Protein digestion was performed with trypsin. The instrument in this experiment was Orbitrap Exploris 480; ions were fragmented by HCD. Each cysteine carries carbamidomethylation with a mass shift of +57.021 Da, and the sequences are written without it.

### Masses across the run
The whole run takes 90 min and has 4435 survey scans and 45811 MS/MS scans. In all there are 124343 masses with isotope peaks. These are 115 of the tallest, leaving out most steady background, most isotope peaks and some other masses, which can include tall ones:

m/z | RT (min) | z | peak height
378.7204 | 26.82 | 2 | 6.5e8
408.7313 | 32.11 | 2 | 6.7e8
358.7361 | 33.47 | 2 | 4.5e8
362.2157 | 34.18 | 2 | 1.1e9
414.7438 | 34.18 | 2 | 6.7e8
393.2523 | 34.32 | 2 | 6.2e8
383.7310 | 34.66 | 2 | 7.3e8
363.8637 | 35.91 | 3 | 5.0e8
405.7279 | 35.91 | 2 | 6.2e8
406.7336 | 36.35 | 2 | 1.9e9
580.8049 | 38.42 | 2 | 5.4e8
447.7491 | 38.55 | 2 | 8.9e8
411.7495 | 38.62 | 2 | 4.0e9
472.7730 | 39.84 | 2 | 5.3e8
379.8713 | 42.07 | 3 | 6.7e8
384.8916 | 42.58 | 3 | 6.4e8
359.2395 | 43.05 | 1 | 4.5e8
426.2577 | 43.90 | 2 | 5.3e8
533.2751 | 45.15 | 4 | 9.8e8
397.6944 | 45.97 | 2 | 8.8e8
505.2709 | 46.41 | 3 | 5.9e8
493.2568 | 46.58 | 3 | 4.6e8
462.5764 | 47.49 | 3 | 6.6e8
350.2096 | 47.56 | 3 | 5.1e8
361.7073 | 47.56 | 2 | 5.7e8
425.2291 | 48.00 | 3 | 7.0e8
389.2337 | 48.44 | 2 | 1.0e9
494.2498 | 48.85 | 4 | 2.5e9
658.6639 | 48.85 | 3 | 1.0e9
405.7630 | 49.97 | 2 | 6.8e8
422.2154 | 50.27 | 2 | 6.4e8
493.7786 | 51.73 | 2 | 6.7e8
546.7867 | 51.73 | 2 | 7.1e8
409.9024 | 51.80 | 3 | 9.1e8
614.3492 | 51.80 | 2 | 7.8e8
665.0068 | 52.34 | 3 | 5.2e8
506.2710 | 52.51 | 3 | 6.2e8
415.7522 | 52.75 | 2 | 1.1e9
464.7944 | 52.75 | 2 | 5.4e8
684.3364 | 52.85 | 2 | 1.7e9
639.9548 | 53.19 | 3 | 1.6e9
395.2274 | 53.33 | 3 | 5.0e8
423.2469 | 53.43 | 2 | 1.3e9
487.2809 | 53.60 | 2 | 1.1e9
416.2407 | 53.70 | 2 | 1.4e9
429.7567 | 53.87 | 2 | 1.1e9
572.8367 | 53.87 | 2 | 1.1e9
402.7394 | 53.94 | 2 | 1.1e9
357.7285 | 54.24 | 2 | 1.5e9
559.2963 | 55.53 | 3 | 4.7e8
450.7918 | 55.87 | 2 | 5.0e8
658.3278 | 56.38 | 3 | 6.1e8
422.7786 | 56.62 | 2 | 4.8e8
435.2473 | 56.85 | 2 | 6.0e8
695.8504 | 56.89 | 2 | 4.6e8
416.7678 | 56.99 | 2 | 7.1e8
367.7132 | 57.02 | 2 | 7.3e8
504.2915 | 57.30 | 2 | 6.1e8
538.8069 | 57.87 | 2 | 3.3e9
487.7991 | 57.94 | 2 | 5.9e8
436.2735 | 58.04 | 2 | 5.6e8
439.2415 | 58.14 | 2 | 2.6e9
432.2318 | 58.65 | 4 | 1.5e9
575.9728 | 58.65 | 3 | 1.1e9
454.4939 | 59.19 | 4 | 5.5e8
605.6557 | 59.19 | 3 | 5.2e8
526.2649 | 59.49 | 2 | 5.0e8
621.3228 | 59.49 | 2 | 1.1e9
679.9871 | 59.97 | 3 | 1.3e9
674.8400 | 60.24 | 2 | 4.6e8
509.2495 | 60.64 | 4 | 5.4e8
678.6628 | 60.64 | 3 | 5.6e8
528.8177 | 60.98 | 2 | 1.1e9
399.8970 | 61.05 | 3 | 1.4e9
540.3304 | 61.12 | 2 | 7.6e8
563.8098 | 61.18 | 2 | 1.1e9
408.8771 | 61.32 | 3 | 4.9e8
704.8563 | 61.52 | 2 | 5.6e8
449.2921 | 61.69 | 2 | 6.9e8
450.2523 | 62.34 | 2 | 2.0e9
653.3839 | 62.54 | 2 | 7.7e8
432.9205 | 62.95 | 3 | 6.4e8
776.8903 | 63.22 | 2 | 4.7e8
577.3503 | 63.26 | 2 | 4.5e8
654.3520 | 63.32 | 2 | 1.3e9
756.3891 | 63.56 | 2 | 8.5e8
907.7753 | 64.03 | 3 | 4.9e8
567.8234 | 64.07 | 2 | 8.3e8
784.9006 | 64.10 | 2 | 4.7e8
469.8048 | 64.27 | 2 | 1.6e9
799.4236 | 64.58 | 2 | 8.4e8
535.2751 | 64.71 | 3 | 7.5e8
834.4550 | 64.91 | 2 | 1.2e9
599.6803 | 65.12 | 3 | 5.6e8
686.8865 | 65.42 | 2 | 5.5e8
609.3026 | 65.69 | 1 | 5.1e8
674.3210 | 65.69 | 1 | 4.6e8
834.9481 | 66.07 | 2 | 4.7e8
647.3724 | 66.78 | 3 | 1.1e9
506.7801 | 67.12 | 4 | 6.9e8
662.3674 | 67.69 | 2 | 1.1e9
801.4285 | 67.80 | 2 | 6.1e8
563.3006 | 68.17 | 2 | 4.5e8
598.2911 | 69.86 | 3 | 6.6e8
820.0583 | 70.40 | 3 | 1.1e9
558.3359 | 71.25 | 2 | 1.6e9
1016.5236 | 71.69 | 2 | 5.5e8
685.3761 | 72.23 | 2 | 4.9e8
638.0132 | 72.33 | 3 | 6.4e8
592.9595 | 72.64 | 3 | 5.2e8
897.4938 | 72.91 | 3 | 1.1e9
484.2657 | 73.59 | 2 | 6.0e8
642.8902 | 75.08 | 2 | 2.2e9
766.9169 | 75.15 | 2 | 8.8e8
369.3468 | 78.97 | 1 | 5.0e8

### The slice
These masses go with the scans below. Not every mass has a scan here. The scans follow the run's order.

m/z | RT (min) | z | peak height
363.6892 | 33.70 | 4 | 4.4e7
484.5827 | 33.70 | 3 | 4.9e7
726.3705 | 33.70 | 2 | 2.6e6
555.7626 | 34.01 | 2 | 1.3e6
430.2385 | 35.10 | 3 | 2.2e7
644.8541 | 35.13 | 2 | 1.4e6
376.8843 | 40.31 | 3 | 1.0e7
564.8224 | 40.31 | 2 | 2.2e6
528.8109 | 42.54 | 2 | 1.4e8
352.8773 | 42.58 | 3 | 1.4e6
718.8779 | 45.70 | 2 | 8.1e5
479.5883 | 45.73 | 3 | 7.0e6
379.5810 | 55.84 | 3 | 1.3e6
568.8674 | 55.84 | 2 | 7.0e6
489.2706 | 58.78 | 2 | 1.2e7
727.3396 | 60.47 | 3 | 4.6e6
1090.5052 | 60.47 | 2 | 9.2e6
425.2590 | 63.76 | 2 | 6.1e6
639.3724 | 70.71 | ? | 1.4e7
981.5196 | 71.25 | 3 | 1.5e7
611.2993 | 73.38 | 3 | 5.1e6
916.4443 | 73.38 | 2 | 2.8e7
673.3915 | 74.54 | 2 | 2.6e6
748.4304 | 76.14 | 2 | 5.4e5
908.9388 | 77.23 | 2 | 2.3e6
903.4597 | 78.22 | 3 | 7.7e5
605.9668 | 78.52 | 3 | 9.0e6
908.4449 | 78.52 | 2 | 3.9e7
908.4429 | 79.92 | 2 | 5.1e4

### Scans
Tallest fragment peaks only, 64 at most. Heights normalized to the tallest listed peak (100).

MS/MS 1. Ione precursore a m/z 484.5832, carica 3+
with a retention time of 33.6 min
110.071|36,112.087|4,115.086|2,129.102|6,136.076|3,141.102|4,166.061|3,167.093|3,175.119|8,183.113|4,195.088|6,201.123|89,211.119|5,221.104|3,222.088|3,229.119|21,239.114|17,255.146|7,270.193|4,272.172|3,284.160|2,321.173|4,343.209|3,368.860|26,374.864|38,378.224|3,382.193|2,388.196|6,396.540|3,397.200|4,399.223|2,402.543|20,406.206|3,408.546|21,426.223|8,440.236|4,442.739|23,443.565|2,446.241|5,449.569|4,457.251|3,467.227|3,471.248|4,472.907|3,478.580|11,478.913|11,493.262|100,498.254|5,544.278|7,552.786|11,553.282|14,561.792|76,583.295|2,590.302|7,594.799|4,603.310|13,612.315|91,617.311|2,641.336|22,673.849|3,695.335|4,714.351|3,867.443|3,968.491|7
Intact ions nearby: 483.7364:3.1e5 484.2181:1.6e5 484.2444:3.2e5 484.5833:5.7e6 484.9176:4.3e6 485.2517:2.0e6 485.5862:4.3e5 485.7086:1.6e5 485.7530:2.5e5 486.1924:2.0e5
Possible sequences: {"DLTHTSRPSNAPR": "high"}
Annotation: 493.26 is y9^2+, 612.32 is y11^2+, 201.12 is a2, 561.79 is y10^2+, 374.86 is y10^3+, 110.07 is H immonium, 442.74 is y8^2+, 641.34 is y6, 229.12 is b2, 408.55 is y11^3+, 239.11 is int(TH), 553.28 is y10-NH3^2+, 603.31 is y11-H2O^2+, 552.79 is y10-H2O^2+, 478.91 is precursor-NH3^3+, 478.58 is precursor-H2O^3+, 175.12 is y1, 968.49 is y9-NH3, 255.15 is y2-NH3, 498.25 is b9^2+, 446.24 is y12^3+, 211.12 is int(TH-CO), 112.09 is R-NH3 immonium, 321.17 is y6^2+, 397.20 is b7-H2O^2+, 867.44 is y8-NH3, 343.21 is y3, 406.21 is b7^2+, 467.23 is b4, 272.17 is y2, 457.25 is y4, 221.10 is int(TH-H2O), 399.22 is y7^2+

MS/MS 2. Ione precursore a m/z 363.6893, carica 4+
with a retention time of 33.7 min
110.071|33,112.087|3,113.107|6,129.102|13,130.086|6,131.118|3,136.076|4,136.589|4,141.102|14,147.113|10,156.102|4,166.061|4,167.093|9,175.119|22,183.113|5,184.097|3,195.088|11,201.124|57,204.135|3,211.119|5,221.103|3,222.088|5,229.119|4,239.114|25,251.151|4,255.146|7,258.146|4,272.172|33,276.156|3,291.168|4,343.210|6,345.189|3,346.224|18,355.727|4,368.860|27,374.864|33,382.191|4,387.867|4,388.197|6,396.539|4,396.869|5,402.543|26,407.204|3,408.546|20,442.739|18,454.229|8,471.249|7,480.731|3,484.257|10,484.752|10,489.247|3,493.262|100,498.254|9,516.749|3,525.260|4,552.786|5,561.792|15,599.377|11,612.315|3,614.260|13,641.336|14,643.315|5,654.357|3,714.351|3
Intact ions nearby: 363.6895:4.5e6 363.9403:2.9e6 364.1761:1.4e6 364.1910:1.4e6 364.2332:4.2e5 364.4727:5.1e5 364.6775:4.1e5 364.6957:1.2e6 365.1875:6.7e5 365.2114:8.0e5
Same neutral mass as scan 1, in a different charge state and at about the same time. Recurring here: that scan's y3, y6, y8^2+, y9^2+, y10^2+, y10^3+, y11^2+ and y11^3+.
Possible sequences: {"DLTHTSRPSNAPR": "high"}
Annotation: 493.26 is y9^2+, 201.12 is a2, 110.07 is H immonium, 272.17 is y2, 374.86 is y10^3+, 239.11 is int(TH), 175.12 is y1, 408.55 is y11^3+, 442.74 is y8^2+, 561.79 is y10^2+, 641.34 is y6, 484.75 is y9-NH3^2+, 484.26 is y9-H2O^2+, 498.25 is b9^2+, 255.15 is y2-NH3, 343.21 is y3, 211.12 is int(TH-CO), 552.79 is y10-H2O^2+, 136.59 is y2^2+, 229.12 is b2, 612.32 is y11^2+, 221.10 is int(TH-H2O), 112.09 is R-NH3 immonium, 489.25 is b9-H2O^2+, 345.19 is int(TSR)

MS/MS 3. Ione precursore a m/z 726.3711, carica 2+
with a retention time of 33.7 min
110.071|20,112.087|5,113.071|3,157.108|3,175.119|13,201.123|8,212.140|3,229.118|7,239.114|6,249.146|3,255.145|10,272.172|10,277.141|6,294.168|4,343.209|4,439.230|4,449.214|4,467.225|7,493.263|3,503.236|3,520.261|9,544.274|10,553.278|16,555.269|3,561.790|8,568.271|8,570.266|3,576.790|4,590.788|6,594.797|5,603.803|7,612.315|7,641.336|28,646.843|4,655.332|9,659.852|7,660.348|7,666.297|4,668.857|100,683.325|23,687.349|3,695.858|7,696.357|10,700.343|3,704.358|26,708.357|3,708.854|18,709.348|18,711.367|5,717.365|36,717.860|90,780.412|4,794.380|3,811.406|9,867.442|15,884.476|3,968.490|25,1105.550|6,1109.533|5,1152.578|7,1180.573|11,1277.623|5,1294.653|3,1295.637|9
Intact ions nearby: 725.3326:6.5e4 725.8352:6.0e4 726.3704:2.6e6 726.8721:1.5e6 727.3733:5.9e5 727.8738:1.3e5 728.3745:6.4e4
Same neutral mass as scan 1, at another charge and at about the same time. The peaks in common include that scan's b4, y1, y2, y3, y6, y9^2+, y10^2+ and y11^2+.
Possible sequences: {"DLTHTSRPSNAPR": "high"}
Annotation: 668.86 is y12^2+, 717.86 is precursor-NH3^2+, 717.37 is precursor-H2O^2+, 641.34 is y6, 968.49 is y9-NH3, 110.07 is H immonium, 553.28 is y10-NH3^2+, 867.44 is y8-NH3, 175.12 is y1, 1180.57 is b11, 255.15 is y2-NH3, 272.17 is y2, 811.41 is b7, 561.79 is y10^2+, 201.12 is a2, 568.27 is b5, 612.32 is y11^2+, 1152.58 is a11, 660.35 is y12-NH3^2+, 467.23 is b4, 603.80 is y11-NH3^2+, 659.85 is y12-H2O^2+, 229.12 is b2, 239.11 is int(TH), 1105.55 is y10-NH3, 590.79 is b11^2+, 112.09 is R-NH3 immonium, 1277.62 is b12, 1109.53 is b10, 449.21 is b4-H2O, 780.41 is y7-NH3, 343.21 is y3, 439.23 is a4, 493.26 is y9^2+, 555.27 is b10^2+, 794.38 is b7-NH3, 157.11 is y1-H2O, 884.48 is y8

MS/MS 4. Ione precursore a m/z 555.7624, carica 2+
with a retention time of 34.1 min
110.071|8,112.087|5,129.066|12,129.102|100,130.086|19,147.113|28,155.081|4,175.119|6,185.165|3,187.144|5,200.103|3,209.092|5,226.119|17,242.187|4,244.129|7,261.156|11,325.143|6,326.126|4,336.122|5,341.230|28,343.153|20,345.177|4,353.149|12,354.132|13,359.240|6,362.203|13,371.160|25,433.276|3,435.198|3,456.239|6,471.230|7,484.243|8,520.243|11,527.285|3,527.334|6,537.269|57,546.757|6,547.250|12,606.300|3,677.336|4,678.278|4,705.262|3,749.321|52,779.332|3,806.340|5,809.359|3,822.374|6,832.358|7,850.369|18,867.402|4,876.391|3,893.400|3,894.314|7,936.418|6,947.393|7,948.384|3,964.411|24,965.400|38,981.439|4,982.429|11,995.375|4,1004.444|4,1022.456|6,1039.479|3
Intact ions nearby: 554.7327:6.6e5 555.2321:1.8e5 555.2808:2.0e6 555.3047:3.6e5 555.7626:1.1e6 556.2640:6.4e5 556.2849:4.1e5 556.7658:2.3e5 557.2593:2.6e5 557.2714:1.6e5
Possible sequences: {"AGADRYDTNK": "high"}
Annotation: 129.10 is y1-H2O, 749.32 is b7, 147.11 is y1, 964.41 is b9, 130.09 is y1-NH3, 850.37 is b8, 362.20 is y3, 129.07 is b2, 547.25 is precursor-NH3^2+, 520.24 is y9^2+, 261.16 is y2, 244.13 is y2-NH3, 471.23 is b5, 832.36 is b8-H2O, 947.39 is b9-NH3, 936.42 is a9, 546.76 is precursor-H2O^2+, 822.37 is a8, 1022.46 is y9-NH3, 112.09 is R-NH3 immonium, 345.18 is y3-NH3, 1039.48 is y9, 200.10 is b3, 435.20 is int(DRY)

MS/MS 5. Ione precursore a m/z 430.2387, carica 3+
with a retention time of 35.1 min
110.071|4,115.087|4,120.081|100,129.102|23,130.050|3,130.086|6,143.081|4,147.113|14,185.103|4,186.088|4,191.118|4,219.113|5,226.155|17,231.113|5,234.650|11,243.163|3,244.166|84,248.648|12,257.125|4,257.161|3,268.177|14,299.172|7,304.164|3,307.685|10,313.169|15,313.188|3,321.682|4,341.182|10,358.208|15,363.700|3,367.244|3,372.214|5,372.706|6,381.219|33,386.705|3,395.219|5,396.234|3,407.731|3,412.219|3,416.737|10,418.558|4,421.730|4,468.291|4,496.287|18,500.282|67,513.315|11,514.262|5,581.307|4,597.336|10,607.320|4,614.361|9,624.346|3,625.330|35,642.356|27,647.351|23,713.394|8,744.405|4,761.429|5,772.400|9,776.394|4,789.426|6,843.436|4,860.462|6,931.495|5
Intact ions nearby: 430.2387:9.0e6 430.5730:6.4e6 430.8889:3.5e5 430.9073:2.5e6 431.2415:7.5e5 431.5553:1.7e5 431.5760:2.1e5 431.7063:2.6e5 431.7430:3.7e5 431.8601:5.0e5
Possible sequences: {"KQQKEVNWTK": "fairly high"}
Annotation: 120.08 is b2-H2O^2+, 625.33 is b5-NH3, 642.36 is b5, 129.10 is y1-H2O, 647.35 is y5, 496.29 is b4-NH3, 313.17 is b5-NH3^2+, 147.11 is y1, 248.65 is b4-NH3^2+, 513.32 is b4, 614.36 is a5, 130.09 is y1-NH3, 514.26 is int(QQKE), 321.68 is b5^2+, 776.39 is y6, 624.35 is b5-H2O, 257.16 is b2

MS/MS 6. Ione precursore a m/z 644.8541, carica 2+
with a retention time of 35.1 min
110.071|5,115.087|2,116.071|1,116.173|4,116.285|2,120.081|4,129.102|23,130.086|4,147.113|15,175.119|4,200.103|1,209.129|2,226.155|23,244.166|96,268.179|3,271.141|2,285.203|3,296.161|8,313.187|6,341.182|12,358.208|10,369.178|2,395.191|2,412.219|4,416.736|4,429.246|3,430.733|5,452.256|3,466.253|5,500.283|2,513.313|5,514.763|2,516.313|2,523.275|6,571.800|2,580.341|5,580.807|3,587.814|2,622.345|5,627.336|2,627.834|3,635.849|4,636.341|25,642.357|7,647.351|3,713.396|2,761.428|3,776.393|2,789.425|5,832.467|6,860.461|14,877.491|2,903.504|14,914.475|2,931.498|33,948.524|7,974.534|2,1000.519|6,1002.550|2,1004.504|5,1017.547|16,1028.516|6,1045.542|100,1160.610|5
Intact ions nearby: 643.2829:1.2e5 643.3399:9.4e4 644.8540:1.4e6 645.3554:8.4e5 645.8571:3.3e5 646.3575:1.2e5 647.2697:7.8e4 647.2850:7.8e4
The same neutral mass as scan 5, in a different charge state and at about the same time. Shared peaks include scan 5's b4, b5, y1, y5 and y6.
Possible sequences: {"KQQKEVNWTK": "fairly high"}
Annotation: 636.34 is precursor-NH3^2+, 129.10 is y1-H2O, 147.11 is y1, 642.36 is b5, 513.31 is b4, 1160.61 is y9, 635.85 is precursor-H2O^2+, 130.09 is y1-NH3, 580.81 is y9^2+, 647.35 is y5, 776.39 is y6, 571.80 is b9^2+

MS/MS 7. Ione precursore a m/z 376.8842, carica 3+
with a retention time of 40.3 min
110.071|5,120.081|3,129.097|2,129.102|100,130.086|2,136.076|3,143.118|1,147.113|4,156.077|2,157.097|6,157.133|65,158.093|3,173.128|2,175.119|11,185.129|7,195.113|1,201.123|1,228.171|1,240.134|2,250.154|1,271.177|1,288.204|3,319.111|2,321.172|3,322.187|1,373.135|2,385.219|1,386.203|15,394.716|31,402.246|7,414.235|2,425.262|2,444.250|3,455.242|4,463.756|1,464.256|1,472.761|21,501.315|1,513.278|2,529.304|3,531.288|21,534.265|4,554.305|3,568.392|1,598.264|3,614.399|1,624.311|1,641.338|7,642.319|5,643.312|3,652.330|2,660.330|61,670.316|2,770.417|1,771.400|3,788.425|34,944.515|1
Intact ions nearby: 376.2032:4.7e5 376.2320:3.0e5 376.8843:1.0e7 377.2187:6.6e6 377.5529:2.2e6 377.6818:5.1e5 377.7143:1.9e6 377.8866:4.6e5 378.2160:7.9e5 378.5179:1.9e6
Possible sequences: {"AIGVKEENIR": "high"}
Annotation: 129.10 is int(GV-CO), 157.13 is a2, 660.33 is y5, 788.43 is y6, 394.72 is y6^2+, 472.76 is y8^2+, 531.29 is y4, 386.20 is y6-NH3^2+, 175.12 is y1, 185.13 is b2, 402.25 is y3, 157.10 is int(GV), 642.32 is y5-H2O, 288.20 is y2, 444.25 is y7^2+, 529.30 is y9^2+, 771.40 is y6-NH3, 158.09 is y1-NH3, 414.24 is int(GVKE), 373.14 is int(EEN), 513.28 is y4-H2O, 385.22 is y3-NH3, 464.26 is y8-H2O^2+ M+1, 463.76 is y8-H2O^2+, 944.52 is y8, 271.18 is y2-NH3, 228.17 is int(VK), 770.42 is y6-H2O

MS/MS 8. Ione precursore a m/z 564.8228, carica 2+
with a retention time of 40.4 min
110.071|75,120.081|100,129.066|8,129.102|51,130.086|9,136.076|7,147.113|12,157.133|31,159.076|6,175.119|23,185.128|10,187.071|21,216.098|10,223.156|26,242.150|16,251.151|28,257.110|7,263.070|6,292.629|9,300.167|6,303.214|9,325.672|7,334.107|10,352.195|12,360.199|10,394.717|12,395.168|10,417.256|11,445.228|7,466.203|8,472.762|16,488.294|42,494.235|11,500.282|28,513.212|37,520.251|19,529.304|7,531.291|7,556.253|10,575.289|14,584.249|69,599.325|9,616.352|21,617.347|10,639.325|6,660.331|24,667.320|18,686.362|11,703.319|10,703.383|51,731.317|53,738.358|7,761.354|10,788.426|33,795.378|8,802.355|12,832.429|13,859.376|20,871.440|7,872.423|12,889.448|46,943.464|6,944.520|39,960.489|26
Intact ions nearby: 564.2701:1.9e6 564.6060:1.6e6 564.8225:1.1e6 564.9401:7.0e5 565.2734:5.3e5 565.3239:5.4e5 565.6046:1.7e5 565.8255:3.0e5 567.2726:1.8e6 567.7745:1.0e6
The same neutral mass as scan 7, at another charge and at about the same time. Shared peaks include that scan's y1, y4, y5, y6, y6^2+, y8, y8^2+ and y9^2+.
Possible sequences: {"AIGVKEENIR": "high"}
Annotation: 944.52 is y8, 788.43 is y6, 157.13 is a2, 660.33 is y5, 175.12 is y1, 472.76 is y8^2+, 242.15 is b3, 394.72 is y6^2+, 185.13 is b2, 529.30 is y9^2+, 531.29 is y4

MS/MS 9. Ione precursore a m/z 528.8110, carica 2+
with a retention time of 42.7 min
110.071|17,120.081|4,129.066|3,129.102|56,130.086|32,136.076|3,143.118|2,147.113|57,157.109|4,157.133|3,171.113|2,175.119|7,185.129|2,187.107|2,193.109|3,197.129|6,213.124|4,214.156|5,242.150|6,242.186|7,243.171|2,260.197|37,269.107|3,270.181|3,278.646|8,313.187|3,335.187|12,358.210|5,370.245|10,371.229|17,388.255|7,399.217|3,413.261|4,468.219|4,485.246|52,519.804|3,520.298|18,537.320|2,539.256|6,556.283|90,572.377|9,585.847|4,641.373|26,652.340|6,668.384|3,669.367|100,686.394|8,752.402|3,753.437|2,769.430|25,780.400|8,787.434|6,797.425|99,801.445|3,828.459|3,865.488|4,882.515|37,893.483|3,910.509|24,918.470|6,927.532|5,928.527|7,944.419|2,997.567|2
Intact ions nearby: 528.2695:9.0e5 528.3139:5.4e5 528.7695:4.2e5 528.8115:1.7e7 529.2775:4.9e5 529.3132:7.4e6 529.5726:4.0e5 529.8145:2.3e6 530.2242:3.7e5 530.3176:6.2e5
Possible sequences: {"RVNDAIQLK": "high"}
Annotation: 669.37 is b6, 797.43 is b7, 556.28 is b5, 147.11 is y1, 129.10 is y1-H2O, 485.25 is b4, 882.52 is a8, 260.20 is y2, 130.09 is y1-NH3, 641.37 is a6, 769.43 is a7, 910.51 is b8, 520.30 is precursor-NH3^2+, 371.23 is y3-NH3, 335.19 is b6^2+, 370.25 is y3-H2O, 572.38 is y5, 278.65 is b5^2+, 780.40 is b7-NH3, 388.26 is y3, 242.19 is y2-H2O, 242.15 is int(IQ), 652.34 is b6-NH3, 539.26 is b5-NH3, 214.16 is int(IQ-CO), 468.22 is b4-NH3, 893.48 is b8-NH3, 313.19 is int(AIQ), 519.80 is precursor-H2O^2+, 801.45 is y7, 157.13 is int(AI-CO), 399.22 is b7^2+, 243.17 is y2-NH3, 185.13 is int(AI)

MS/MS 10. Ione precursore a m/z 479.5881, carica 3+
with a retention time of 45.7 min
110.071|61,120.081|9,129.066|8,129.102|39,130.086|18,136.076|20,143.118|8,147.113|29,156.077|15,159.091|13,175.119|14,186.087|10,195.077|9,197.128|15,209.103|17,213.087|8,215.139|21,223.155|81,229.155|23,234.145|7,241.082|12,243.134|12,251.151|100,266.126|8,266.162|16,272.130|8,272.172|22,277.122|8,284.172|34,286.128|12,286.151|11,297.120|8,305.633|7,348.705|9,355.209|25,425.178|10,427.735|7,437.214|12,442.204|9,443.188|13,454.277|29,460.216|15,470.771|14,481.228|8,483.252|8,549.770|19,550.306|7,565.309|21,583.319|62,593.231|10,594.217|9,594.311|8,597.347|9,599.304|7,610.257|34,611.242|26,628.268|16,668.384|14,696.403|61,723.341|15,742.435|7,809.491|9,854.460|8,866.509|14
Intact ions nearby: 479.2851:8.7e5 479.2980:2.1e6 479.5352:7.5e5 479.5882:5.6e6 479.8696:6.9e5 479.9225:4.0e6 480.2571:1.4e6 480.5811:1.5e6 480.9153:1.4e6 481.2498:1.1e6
Possible sequences: {"QEANQGLIEVAHK": "high"}
Annotation: 583.32 is y5, 110.07 is H immonium, 696.40 is y6, 129.10 is y1-H2O, 284.17 is y2, 610.26 is b6-H2O, 147.11 is y1, 454.28 is y4, 611.24 is b6-NH3, 355.21 is y3, 565.31 is y5-H2O, 215.14 is int(IE-CO), 130.09 is y1-NH3, 209.10 is int(AH), 628.27 is b6, 266.16 is y2-H2O, 723.34 is b7-H2O, 866.51 is y8, 443.19 is b4, 243.13 is int(IE), 241.08 is b2-NH3, 437.21 is int(EVAH), 425.18 is b4-H2O, 186.09 is int(AN), 348.71 is y6^2+, 809.49 is y7

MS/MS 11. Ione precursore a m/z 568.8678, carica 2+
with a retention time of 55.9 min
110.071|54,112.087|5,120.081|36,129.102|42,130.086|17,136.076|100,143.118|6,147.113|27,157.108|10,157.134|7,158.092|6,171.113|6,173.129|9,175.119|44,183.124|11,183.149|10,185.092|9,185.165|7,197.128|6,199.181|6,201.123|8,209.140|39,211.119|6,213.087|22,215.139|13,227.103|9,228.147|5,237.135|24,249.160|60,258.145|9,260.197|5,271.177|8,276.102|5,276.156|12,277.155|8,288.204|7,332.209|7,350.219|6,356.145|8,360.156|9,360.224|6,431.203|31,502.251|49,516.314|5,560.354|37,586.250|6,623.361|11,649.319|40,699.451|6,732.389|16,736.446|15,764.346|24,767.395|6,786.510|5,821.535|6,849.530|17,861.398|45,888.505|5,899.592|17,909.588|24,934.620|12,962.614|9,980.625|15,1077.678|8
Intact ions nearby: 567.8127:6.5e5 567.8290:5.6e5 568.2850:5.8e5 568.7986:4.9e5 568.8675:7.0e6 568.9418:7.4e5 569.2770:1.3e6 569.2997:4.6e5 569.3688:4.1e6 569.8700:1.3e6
Possible sequences: {"RAPINALLIR": "high"}
Annotation: 175.12 is y1, 560.35 is precursor-NH3^2+, 909.59 is y8, 849.53 is b8, 736.45 is b7, 980.63 is y9, 934.62 is a9, 623.36 is b6, 157.11 is y1-H2O, 962.61 is b9, 271.18 is y2-NH3, 288.20 is y2, 821.54 is a8, 699.45 is y6, 158.09 is y1-NH3, 211.12 is b2-NH3, 228.15 is b2, 112.09 is R-NH3 immonium

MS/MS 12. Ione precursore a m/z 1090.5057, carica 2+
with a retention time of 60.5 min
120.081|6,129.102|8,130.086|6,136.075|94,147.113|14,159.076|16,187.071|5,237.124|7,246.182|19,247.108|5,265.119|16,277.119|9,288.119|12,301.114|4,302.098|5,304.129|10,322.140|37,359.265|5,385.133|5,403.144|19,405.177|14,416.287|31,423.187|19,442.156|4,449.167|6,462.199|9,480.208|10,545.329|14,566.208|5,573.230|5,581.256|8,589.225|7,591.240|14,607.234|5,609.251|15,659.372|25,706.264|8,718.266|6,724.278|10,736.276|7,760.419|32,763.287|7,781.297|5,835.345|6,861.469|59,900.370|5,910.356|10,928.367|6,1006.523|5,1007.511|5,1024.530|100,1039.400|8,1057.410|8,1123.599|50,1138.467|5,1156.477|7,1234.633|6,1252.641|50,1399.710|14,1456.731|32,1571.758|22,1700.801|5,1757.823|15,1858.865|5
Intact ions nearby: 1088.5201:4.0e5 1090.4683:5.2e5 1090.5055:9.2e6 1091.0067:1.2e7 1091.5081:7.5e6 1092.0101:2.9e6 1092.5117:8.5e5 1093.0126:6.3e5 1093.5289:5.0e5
Possible sequences: {"TGYTGEDGFEVYTTNEGIVK": "high"}
Annotation: 1024.53 is y9, 136.08 is Y immonium, 861.47 is y8, 1252.64 is y11, 1123.60 is y10, 322.14 is b3, 760.42 is y7, 1456.73 is y13, 416.29 is y4, 659.37 is y6, 1571.76 is y14, 246.18 is y2, 423.19 is b4, 403.14 is int(TGED), 159.08 is b2, 265.12 is int(YT), 1757.82 is y16, 609.25 is b6, 545.33 is y5, 591.24 is b6-H2O, 147.11 is y1, 405.18 is b4-H2O, 1399.71 is y12, 288.12 is int(TGE), 304.13 is b3-H2O, 724.28 is b7, 910.36 is b9-H2O, 480.21 is b5, 462.20 is b5-H2O, 277.12 is int(FE), 706.26 is b7-H2O, 1039.40 is b10-H2O, 581.26 is a6, 129.10 is y1-H2O, 1057.41 is b10, 1156.48 is b11, 237.12 is int(YT-CO), 763.29 is b8-H2O, 1234.63 is y11-H2O, 120.08 is F immonium, 130.09 is y1-NH3, 928.37 is b9, 449.17 is int(EDGF), 1138.47 is b11-H2O, 1700.80 is y15, 900.37 is a9, 781.30 is b8, 302.10 is int(GED), 187.07 is int(GE), 247.11 is int(YT-H2O), 1858.87 is y17, 1007.51 is y9-NH3, 359.27 is y3, 1006.52 is y9-H2O, 301.11 is int(NEG)

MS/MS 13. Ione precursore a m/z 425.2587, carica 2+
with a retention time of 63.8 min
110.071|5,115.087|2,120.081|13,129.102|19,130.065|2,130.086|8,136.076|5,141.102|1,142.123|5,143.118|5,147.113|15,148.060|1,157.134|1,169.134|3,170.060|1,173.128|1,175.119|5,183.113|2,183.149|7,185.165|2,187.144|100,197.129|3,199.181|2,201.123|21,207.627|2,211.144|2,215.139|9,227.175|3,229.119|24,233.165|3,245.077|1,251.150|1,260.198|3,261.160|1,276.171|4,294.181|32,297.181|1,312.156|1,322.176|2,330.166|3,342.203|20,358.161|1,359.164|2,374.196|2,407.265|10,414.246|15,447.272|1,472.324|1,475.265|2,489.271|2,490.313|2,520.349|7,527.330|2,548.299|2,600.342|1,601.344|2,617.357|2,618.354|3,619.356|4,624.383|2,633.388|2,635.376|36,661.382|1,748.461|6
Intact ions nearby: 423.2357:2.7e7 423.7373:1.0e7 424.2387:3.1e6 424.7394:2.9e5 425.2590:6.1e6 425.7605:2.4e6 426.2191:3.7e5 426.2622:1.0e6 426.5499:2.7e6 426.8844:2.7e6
Possible sequences: {"TIDLLFK": "high"}
Annotation: 187.14 is a2, 635.38 is y5, 294.18 is y2, 229.12 is int(ID), 201.12 is int(ID-CO), 342.20 is int(IDL), 129.10 is y1-H2O, 147.11 is y1, 120.08 is F immonium, 407.27 is y3, 215.14 is b2, 130.09 is y1-NH3, 520.35 is y4, 748.46 is y6, 276.17 is y2-H2O, 618.35 is y5-NH3, 197.13 is b2-H2O, 330.17 is b3, 233.17 is int(LF-CO), 227.18 is int(LL), 199.18 is int(LL-CO), 489.27 is int(DLLF), 261.16 is int(LF), 312.16 is b3-H2O

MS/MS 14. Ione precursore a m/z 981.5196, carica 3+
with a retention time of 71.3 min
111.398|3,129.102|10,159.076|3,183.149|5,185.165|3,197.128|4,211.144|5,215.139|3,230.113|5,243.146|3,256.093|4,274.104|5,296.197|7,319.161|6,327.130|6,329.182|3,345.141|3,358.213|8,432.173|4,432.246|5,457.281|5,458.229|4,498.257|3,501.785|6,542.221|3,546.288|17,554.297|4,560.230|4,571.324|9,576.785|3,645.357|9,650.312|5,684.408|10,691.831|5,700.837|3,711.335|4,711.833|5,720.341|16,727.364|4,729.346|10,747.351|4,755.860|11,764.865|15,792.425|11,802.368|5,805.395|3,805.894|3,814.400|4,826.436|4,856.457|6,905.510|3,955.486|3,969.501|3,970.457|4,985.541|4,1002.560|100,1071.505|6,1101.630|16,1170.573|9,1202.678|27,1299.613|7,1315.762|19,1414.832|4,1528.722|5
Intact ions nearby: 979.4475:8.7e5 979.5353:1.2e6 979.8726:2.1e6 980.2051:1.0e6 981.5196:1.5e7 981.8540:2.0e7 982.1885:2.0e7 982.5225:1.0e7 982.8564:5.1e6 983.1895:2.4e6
Possible sequences: {"GDTASGANKPATVETGAVITVPLFVNIGDK": "high"}
Annotation: 1002.56 is y9, 1202.68 is y11, 1315.76 is y12, 546.29 is y5, 1101.63 is y10, 720.34 is b16-H2O^2+, 764.87 is b17^2+, 792.43 is y7, 755.86 is b17-H2O^2+, 684.41 is int(PLFVNI), 129.10 is y1-H2O, 729.35 is b16^2+, 1170.57 is b13, 645.36 is y6, 571.32 is int(PLFVN), 358.21 is int(PLF), 1299.61 is b14, 319.16 is y3, 501.79 is y9^2+, 1071.51 is b12, 327.13 is b4-H2O, 1528.72 is b17, 457.28 is int(VPLF), 211.14 is int(PL), 691.83 is b15-H2O^2+, 432.25 is y4, 650.31 is b14^2+, 274.10 is b3, 802.37 is b9, 230.11 is int(TGA), 183.15 is int(PL-CO), 985.54 is y9-NH3, 197.13 is int(VP), 560.23 is b7, 1414.83 is y13, 814.40 is b18^2+, 432.17 is b5, 970.46 is b11, 256.09 is b3-H2O, 498.26 is int(PATVE), 345.14 is b4, 700.84 is b15^2+, 243.15 is int(NK), 805.89 is b18-NH3^2+, 159.08 is int(AS), 542.22 is b7-H2O, 905.51 is y8, 215.14 is int(IT), 576.79 is b13-H2O^2+, 329.18 is int(TGAV), 805.40 is b18-H2O^2+

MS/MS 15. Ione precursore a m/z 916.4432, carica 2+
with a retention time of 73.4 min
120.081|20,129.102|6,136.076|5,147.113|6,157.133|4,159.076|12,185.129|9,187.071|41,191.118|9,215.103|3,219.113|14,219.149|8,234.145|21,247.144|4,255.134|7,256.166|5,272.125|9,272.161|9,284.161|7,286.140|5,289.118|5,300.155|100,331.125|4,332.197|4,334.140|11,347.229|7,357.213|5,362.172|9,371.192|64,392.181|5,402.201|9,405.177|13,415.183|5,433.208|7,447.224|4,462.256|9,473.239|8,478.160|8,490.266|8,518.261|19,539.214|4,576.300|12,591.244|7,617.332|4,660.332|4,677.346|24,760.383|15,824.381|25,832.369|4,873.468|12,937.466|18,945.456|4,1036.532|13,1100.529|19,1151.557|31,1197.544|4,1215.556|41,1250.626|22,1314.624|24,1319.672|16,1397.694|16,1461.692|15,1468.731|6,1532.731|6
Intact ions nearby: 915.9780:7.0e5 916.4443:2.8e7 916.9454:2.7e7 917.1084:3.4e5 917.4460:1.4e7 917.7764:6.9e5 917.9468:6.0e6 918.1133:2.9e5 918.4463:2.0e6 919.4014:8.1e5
Possible sequences: {"DALAFVDYLM[+15.9949]TNDISK": "high"}
Annotation: 300.16 is b3, 371.19 is b4, 187.07 is b2, 1215.56 is y10, 1151.56 is y10-CH4SO, 824.38 is y7, 1314.62 is y11, 677.35 is y6, 1250.63 is y11-CH4SO, 234.15 is y2, 120.08 is F immonium, 518.26 is b5, 1100.53 is y9, 937.47 is y8, 1397.69 is y12-CH4SO, 760.38 is y7-CH4SO, 1461.69 is y12, 219.11 is int(AF), 1036.53 is y9-CH4SO, 576.30 is y5, 873.47 is y8-CH4SO, 159.08 is a2, 185.13 is int(AL), 362.17 is int(FVD), 272.16 is a3, 191.12 is int(AF-CO), 462.26 is y4, 219.15 is int(FV-CO), 490.27 is a5, 478.16 is int(M[+15.9949]TND), 433.21 is int(AFVD), 347.23 is y3, 1468.73 is y13-CH4SO, 147.11 is y1, 129.10 is y1-H2O, 1532.73 is y13, 136.08 is Y immonium, 256.17 is int(ALA), 392.18 is int(DYL), 539.21 is int(DYLM[+15.9949]), 157.13 is int(AL-CO), 247.14 is int(FV), 617.33 is b6, 331.13 is int(TND), 332.20 is int(LAF), 1197.54 is y10-H2O, 215.10 is int(VD)

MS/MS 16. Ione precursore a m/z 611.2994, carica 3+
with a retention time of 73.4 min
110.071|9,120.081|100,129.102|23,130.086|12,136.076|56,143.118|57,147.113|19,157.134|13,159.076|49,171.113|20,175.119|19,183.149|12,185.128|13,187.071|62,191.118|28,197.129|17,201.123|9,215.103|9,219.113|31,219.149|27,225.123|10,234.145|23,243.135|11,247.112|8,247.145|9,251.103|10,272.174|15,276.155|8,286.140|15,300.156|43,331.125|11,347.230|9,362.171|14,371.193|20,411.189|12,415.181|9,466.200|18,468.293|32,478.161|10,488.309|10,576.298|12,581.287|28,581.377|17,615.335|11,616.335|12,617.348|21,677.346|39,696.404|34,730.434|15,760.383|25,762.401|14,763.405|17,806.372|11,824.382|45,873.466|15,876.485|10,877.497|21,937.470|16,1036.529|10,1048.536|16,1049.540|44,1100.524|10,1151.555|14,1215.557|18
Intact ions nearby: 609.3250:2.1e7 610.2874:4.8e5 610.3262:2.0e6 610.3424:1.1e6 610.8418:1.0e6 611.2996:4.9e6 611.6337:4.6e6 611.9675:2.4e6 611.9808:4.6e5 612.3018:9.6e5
The same neutral mass as scan 15, in a different charge state and at about the same time. Shared peaks include that scan's y2, y3, y5, y6, y7, y8, y9 and y10.
Possible sequences: {"DALAFVDYLM[+15.9949]TNDISK": "high"}
Annotation: 120.08 is F immonium, 187.07 is b2, 136.08 is Y immonium, 159.08 is a2, 824.38 is y7, 300.16 is b3, 677.35 is y6, 219.11 is int(AF), 191.12 is int(AF-CO), 219.15 is int(FV-CO), 760.38 is y7-CH4SO, 234.15 is y2, 129.10 is y1-H2O, 371.19 is b4, 147.11 is y1, 1215.56 is y10, 937.47 is y8, 873.47 is y8-CH4SO, 362.17 is int(FVD), 1151.56 is y10-CH4SO, 185.13 is int(AL), 157.13 is int(AL-CO), 130.09 is y1-NH3, 576.30 is y5, 331.13 is int(TND), 806.37 is y7-H2O, 1100.52 is y9, 1036.53 is y9-CH4SO, 478.16 is int(M[+15.9949]TND), 215.10 is int(VD), 247.15 is int(FV), 201.12 is int(IS), 347.23 is y3

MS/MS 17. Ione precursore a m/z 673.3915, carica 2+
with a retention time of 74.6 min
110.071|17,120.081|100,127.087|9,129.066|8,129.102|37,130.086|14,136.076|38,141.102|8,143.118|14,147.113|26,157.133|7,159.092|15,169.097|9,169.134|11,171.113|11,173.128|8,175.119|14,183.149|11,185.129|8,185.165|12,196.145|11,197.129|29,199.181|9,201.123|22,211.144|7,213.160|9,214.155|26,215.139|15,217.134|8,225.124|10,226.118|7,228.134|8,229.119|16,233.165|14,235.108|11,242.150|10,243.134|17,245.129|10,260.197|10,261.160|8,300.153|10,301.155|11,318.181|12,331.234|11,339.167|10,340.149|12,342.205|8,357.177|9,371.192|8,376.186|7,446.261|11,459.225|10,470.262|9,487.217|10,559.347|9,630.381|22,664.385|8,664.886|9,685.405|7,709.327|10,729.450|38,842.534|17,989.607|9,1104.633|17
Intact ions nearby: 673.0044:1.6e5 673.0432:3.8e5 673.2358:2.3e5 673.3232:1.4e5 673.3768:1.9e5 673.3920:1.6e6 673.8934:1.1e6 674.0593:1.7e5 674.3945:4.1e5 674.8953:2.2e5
Possible sequences: {"QLDFIVAIDALK": "high"}
Annotation: 120.08 is F immonium, 729.45 is y7, 129.10 is y1-H2O, 214.16 is a2, 147.11 is y1, 630.38 is y6, 201.12 is int(LD-CO), 842.53 is y8, 1104.63 is y10, 229.12 is int(LD), 143.12 is int(VA-CO), 130.09 is y1-NH3, 233.17 is int(FI-CO), 340.15 is b3-NH3, 185.17 is int(IV-CO), 446.26 is y4, 171.11 is int(VA), 331.23 is y3, 225.12 is b2-NH3, 260.20 is y2, 339.17 is b3-H2O, 242.15 is b2, 300.15 is int(AID), 487.22 is b4-NH3, 664.89 is precursor-H2O^2+ M+1, 357.18 is b3, 989.61 is y9, 213.16 is int(IV), 559.35 is y5, 664.39 is precursor-H2O^2+, 261.16 is int(FI), 185.13 is int(AI), 371.19 is int(AIDA), 157.13 is int(AI-CO), 376.19 is int(LDF)

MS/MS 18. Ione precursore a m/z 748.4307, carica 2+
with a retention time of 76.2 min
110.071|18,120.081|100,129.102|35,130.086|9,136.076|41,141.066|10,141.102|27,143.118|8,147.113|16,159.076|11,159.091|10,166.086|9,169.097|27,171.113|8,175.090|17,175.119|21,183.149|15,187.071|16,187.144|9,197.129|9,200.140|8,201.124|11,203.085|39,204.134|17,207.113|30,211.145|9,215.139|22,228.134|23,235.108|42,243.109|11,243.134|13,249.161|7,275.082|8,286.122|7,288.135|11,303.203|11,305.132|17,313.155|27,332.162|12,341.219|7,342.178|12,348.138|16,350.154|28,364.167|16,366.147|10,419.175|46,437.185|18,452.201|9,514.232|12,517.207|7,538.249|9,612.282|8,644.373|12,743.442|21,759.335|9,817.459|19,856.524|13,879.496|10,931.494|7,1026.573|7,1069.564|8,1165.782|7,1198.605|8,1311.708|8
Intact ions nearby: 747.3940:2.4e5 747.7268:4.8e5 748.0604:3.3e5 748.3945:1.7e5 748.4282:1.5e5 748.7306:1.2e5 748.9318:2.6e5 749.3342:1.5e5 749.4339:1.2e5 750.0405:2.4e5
Possible sequences: {"INLYLLTGFLGSGK": "fairly high"}
Annotation: 120.08 is F immonium, 136.08 is Y immonium, 129.10 is y1-H2O, 228.13 is b2, 204.13 is y2, 147.11 is y1, 879.50 is y9, 130.09 is y1-NH3, 200.14 is a2, 341.22 is b3

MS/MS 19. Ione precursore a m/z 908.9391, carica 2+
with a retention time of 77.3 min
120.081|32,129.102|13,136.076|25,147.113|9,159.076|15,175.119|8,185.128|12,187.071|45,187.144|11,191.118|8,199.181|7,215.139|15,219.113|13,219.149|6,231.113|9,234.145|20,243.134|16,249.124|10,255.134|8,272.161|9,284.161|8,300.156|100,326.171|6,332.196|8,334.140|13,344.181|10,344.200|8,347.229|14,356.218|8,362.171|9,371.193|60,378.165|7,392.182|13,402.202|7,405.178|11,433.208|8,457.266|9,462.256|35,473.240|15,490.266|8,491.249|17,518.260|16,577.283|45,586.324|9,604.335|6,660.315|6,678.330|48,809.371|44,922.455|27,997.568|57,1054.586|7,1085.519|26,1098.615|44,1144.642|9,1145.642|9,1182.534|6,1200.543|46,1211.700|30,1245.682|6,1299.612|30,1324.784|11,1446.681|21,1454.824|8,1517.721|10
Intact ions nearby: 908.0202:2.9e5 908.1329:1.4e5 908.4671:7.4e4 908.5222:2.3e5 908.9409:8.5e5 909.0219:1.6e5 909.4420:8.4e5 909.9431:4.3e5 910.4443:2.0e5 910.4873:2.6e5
Relative to scan 15, this peptide measures about 15.01 Da lighter. The peaks in common include scan 15's b2, b3, b4, b5, y1, y2, y3 and y4. Moved by the same mass: scan 15's y7 to 809.37, y8 to 922.46, y9 to 1085.52, y10 to 1200.54, y11 to 1299.61.
Possible sequences: {"DALAFVDYLMTN[+0.9840]DISK": "high"}
Annotation: 300.16 is b3, 371.19 is b4, 678.33 is y6, 1200.54 is y10, 577.28 is y5, 187.07 is b2, 809.37 is y7, 462.26 is y4, 120.08 is F immonium, 1299.61 is y11, 922.46 is y8, 1085.52 is y9, 136.08 is Y immonium, 1446.68 is y12, 234.15 is y2, 491.25 is int(VDYL), 518.26 is b5, 159.08 is a2, 347.23 is y3, 392.18 is int(DYL), 129.10 is y1-H2O, 219.11 is int(AF), 185.13 is int(AL), 1517.72 is y13, 272.16 is a3, 362.17 is int(FVD), 147.11 is y1, 433.21 is int(AFVD), 332.20 is int(LAF), 490.27 is a5, 191.12 is int(AF-CO), 378.17 is int(VDY), 1182.53 is y10-H2O, 660.32 is y6-H2O

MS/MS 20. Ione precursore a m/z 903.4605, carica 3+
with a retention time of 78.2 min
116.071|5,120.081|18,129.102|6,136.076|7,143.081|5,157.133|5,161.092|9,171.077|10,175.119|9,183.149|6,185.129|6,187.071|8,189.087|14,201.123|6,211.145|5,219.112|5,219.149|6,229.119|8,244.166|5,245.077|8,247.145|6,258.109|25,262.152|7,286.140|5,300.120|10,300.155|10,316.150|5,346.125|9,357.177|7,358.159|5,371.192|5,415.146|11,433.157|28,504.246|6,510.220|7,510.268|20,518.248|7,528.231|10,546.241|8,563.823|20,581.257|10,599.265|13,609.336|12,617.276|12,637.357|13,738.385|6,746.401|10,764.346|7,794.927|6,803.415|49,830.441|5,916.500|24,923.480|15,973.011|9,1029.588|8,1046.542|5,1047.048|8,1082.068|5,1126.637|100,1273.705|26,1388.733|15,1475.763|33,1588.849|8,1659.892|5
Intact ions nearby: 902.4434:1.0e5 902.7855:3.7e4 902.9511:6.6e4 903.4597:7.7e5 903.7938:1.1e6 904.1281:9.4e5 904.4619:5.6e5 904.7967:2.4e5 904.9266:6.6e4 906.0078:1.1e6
Possible sequences: {"STEDLAFVGEALSDFPLLGHVTFSR": "high"}
Annotation: 1126.64 is y10, 803.42 is y7, 1475.76 is y13, 433.16 is b4, 1273.71 is y11, 258.11 is int(GEA), 916.50 is y8, 510.27 is y4, 563.82 is y10^2+, 120.08 is F immonium, 1388.73 is y12, 923.48 is y17^2+, 189.09 is b2, 599.27 is b6-H2O, 637.36 is y11^2+, 617.28 is b6, 609.34 is y5, 415.15 is b4-H2O, 746.40 is y6, 171.08 is b2-H2O, 300.12 is b3-H2O, 300.16 is int(DLA), 528.23 is b5-H2O, 346.13 is int(TED), 175.12 is y1, 973.01 is y18^2+, 161.09 is a2, 1029.59 is y9, 546.24 is b5, 1588.85 is y14, 187.07 is int(GE), 245.08 is int(ED), 1047.05 is y19^2+ M+1, 229.12 is int(DL), 518.25 is a5, 262.15 is y2, 764.35 is b7, 357.18 is int(VGEA), 185.13 is int(LA), 183.15 is int(PL-CO), 738.39 is y13^2+, 219.15 is int(FV-CO), 201.12 is int(LS), 794.93 is y14^2+, 247.15 is int(FV), 316.15 is int(LSD), 1082.07 is y20^2+, 830.44 is y15^2+, 371.19 is int(GEAL), 219.11 is int(AF), 286.14 is int(VGE), 1659.89 is y15, 157.13 is int(LA-CO), 1046.54 is y19^2+, 211.15 is int(PL), 358.16 is int(EDL)

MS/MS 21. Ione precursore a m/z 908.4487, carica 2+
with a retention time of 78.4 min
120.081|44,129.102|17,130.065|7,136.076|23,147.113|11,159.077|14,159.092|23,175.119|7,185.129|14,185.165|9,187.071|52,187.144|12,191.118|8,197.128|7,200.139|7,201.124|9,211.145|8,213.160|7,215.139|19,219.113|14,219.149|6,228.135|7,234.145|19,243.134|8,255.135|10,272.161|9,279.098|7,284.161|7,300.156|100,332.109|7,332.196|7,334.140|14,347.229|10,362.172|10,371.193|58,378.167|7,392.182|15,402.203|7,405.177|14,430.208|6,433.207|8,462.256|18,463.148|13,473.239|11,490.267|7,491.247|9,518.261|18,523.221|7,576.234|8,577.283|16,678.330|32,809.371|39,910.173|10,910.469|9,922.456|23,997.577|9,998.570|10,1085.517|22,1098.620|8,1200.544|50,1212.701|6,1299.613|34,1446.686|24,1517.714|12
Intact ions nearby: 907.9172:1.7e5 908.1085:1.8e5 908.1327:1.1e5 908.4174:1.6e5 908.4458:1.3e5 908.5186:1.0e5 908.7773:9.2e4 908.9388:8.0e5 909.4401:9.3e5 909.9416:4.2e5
Relative to scan 19, this peptide measures about 0.98 Da lighter. The peaks in common include scan 19's b2, b3, b4, b5, y1, y2, y3 and y4.
Possible sequences: {"DALAFVDYLMTNDISK": "high"}
Annotation: 300.16 is b3, 371.19 is b4, 187.07 is b2, 120.08 is F immonium, 136.08 is Y immonium, 234.15 is y2, 462.26 is y4, 518.26 is b5, 129.10 is y1-H2O, 392.18 is int(DYL), 159.08 is a2, 147.11 is y1, 347.23 is y3, 362.17 is int(FVD), 272.16 is a3, 491.25 is int(VDYL), 433.21 is int(AFVD), 490.27 is a5, 332.20 is int(LAF), 378.17 is int(VDY), 523.22 is int(DYLM)

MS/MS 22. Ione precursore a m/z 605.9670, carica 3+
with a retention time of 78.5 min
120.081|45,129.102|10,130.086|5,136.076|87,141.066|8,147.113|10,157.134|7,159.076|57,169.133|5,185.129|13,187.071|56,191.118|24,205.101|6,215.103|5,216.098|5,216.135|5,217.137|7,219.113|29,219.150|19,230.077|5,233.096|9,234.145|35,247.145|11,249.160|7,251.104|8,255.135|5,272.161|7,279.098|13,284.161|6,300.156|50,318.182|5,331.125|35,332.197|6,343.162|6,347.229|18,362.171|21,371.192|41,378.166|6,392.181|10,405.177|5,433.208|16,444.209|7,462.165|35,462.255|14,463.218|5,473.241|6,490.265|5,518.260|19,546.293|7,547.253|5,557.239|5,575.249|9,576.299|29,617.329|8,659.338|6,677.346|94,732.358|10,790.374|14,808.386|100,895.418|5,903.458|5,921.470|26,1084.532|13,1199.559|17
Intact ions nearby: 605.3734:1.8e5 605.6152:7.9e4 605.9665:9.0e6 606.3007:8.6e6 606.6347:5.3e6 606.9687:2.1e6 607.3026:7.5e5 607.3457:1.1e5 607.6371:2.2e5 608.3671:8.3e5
The same neutral mass as scan 21, at another charge and at about the same time. The peaks in common include that scan's b2, b3, b4, b5, y1, y2, y3 and y4.
Possible sequences: {"DALAFVDYLMTNDISK": "high"}
Annotation: 808.39 is y7, 677.35 is y6, 136.08 is Y immonium, 159.08 is a2, 187.07 is b2, 300.16 is b3, 120.08 is F immonium, 371.19 is b4, 462.17 is int(MTND), 331.13 is int(TND), 234.15 is y2, 576.30 is y5, 219.11 is int(AF), 921.47 is y8, 191.12 is int(AF-CO), 362.17 is int(FVD), 219.15 is int(FV-CO), 518.26 is b5, 347.23 is y3, 1199.56 is y10, 433.21 is int(AFVD), 462.26 is y4, 790.37 is y7-H2O, 279.10 is int(DY), 185.13 is int(AL), 1084.53 is y9, 247.15 is int(FV), 392.18 is int(DYL), 147.11 is y1, 732.36 is b7, 129.10 is y1-H2O, 233.10 is int(MT), 251.10 is int(DY-CO), 617.33 is b6, 272.16 is a3, 157.13 is int(AL-CO), 444.21 is int(TNDI), 205.10 is int(MT-CO), 343.16 is int(NDI), 659.34 is y6-H2O, 332.20 is int(LAF), 378.17 is int(VDY), 216.10 is int(TN), 490.27 is a5, 216.14 is y2-H2O, 318.18 is int(AFV), 215.10 is int(VD), 130.09 is y1-NH3, 230.08 is int(ND), 903.46 is y8-H2O, 895.42 is b8

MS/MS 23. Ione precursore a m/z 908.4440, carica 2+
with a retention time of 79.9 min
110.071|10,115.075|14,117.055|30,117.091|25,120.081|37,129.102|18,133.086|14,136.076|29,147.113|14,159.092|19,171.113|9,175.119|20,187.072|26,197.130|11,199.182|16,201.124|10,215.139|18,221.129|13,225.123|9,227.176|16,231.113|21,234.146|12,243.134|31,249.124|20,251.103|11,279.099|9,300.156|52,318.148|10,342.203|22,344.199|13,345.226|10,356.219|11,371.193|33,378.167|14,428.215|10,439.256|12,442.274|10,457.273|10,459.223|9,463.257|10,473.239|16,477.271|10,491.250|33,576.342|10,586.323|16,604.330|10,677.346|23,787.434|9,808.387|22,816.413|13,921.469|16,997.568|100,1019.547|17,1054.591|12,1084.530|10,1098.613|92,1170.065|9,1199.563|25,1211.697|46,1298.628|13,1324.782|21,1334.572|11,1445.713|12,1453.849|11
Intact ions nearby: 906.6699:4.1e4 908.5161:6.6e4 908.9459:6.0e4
The same neutral mass as scan 22, in a different charge state. Recurring here: that scan's b4, y1, y2, y6, y7, y8, y9 and y10.
Possible sequences: {"DALAFVDYLMTNDISK": "high"}
Annotation: 300.16 is b3, 120.08 is F immonium, 371.19 is b4, 491.25 is int(VDYL), 136.08 is Y immonium, 187.07 is b2, 1199.56 is y10, 677.35 is y6, 808.39 is y7, 129.10 is y1-H2O, 921.47 is y8, 147.11 is y1, 378.17 is int(VDY), 1298.63 is y11, 234.15 is y2, 1084.53 is y9

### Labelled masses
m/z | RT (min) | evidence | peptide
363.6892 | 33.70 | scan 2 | DLTHTSRPSNAPR
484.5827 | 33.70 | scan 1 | DLTHTSRPSNAPR
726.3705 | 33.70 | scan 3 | DLTHTSRPSNAPR
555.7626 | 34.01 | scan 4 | AGADRYDTNK
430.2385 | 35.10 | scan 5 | KQQKEVNWTK
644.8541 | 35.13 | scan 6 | KQQKEVNWTK
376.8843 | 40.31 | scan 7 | AIGVKEENIR
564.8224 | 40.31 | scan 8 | AIGVKEENIR
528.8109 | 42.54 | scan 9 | RVNDAIQLK
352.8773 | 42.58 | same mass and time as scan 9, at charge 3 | RVNDAIQLK
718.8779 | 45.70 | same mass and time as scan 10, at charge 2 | QEANQGLIEVAHK
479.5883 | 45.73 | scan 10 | QEANQGLIEVAHK
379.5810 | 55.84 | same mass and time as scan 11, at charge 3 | RAPINALLIR
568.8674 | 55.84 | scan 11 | RAPINALLIR
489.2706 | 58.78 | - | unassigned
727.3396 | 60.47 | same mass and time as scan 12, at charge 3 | TGYTGEDGFEVYTTNEGIVK
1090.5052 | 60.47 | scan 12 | TGYTGEDGFEVYTTNEGIVK
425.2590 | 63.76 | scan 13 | TIDLLFK
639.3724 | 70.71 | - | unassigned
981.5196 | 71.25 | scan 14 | GDTASGANKPATVETGAVITVPLFVNIGDK
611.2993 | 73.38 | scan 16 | DALAFVDYLM[+15.9949]TNDISK
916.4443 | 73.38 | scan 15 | DALAFVDYLM[+15.9949]TNDISK
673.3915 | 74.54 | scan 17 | QLDFIVAIDALK
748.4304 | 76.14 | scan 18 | INLYLLTGFLGSGK
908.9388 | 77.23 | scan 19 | DALAFVDYLMTN[+0.9840]DISK
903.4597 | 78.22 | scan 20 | STEDLAFVGEALSDFPLLGHVTFSR
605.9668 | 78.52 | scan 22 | DALAFVDYLMTNDISK
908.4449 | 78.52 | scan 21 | DALAFVDYLMTNDISK
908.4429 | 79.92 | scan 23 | DALAFVDYLMTNDISK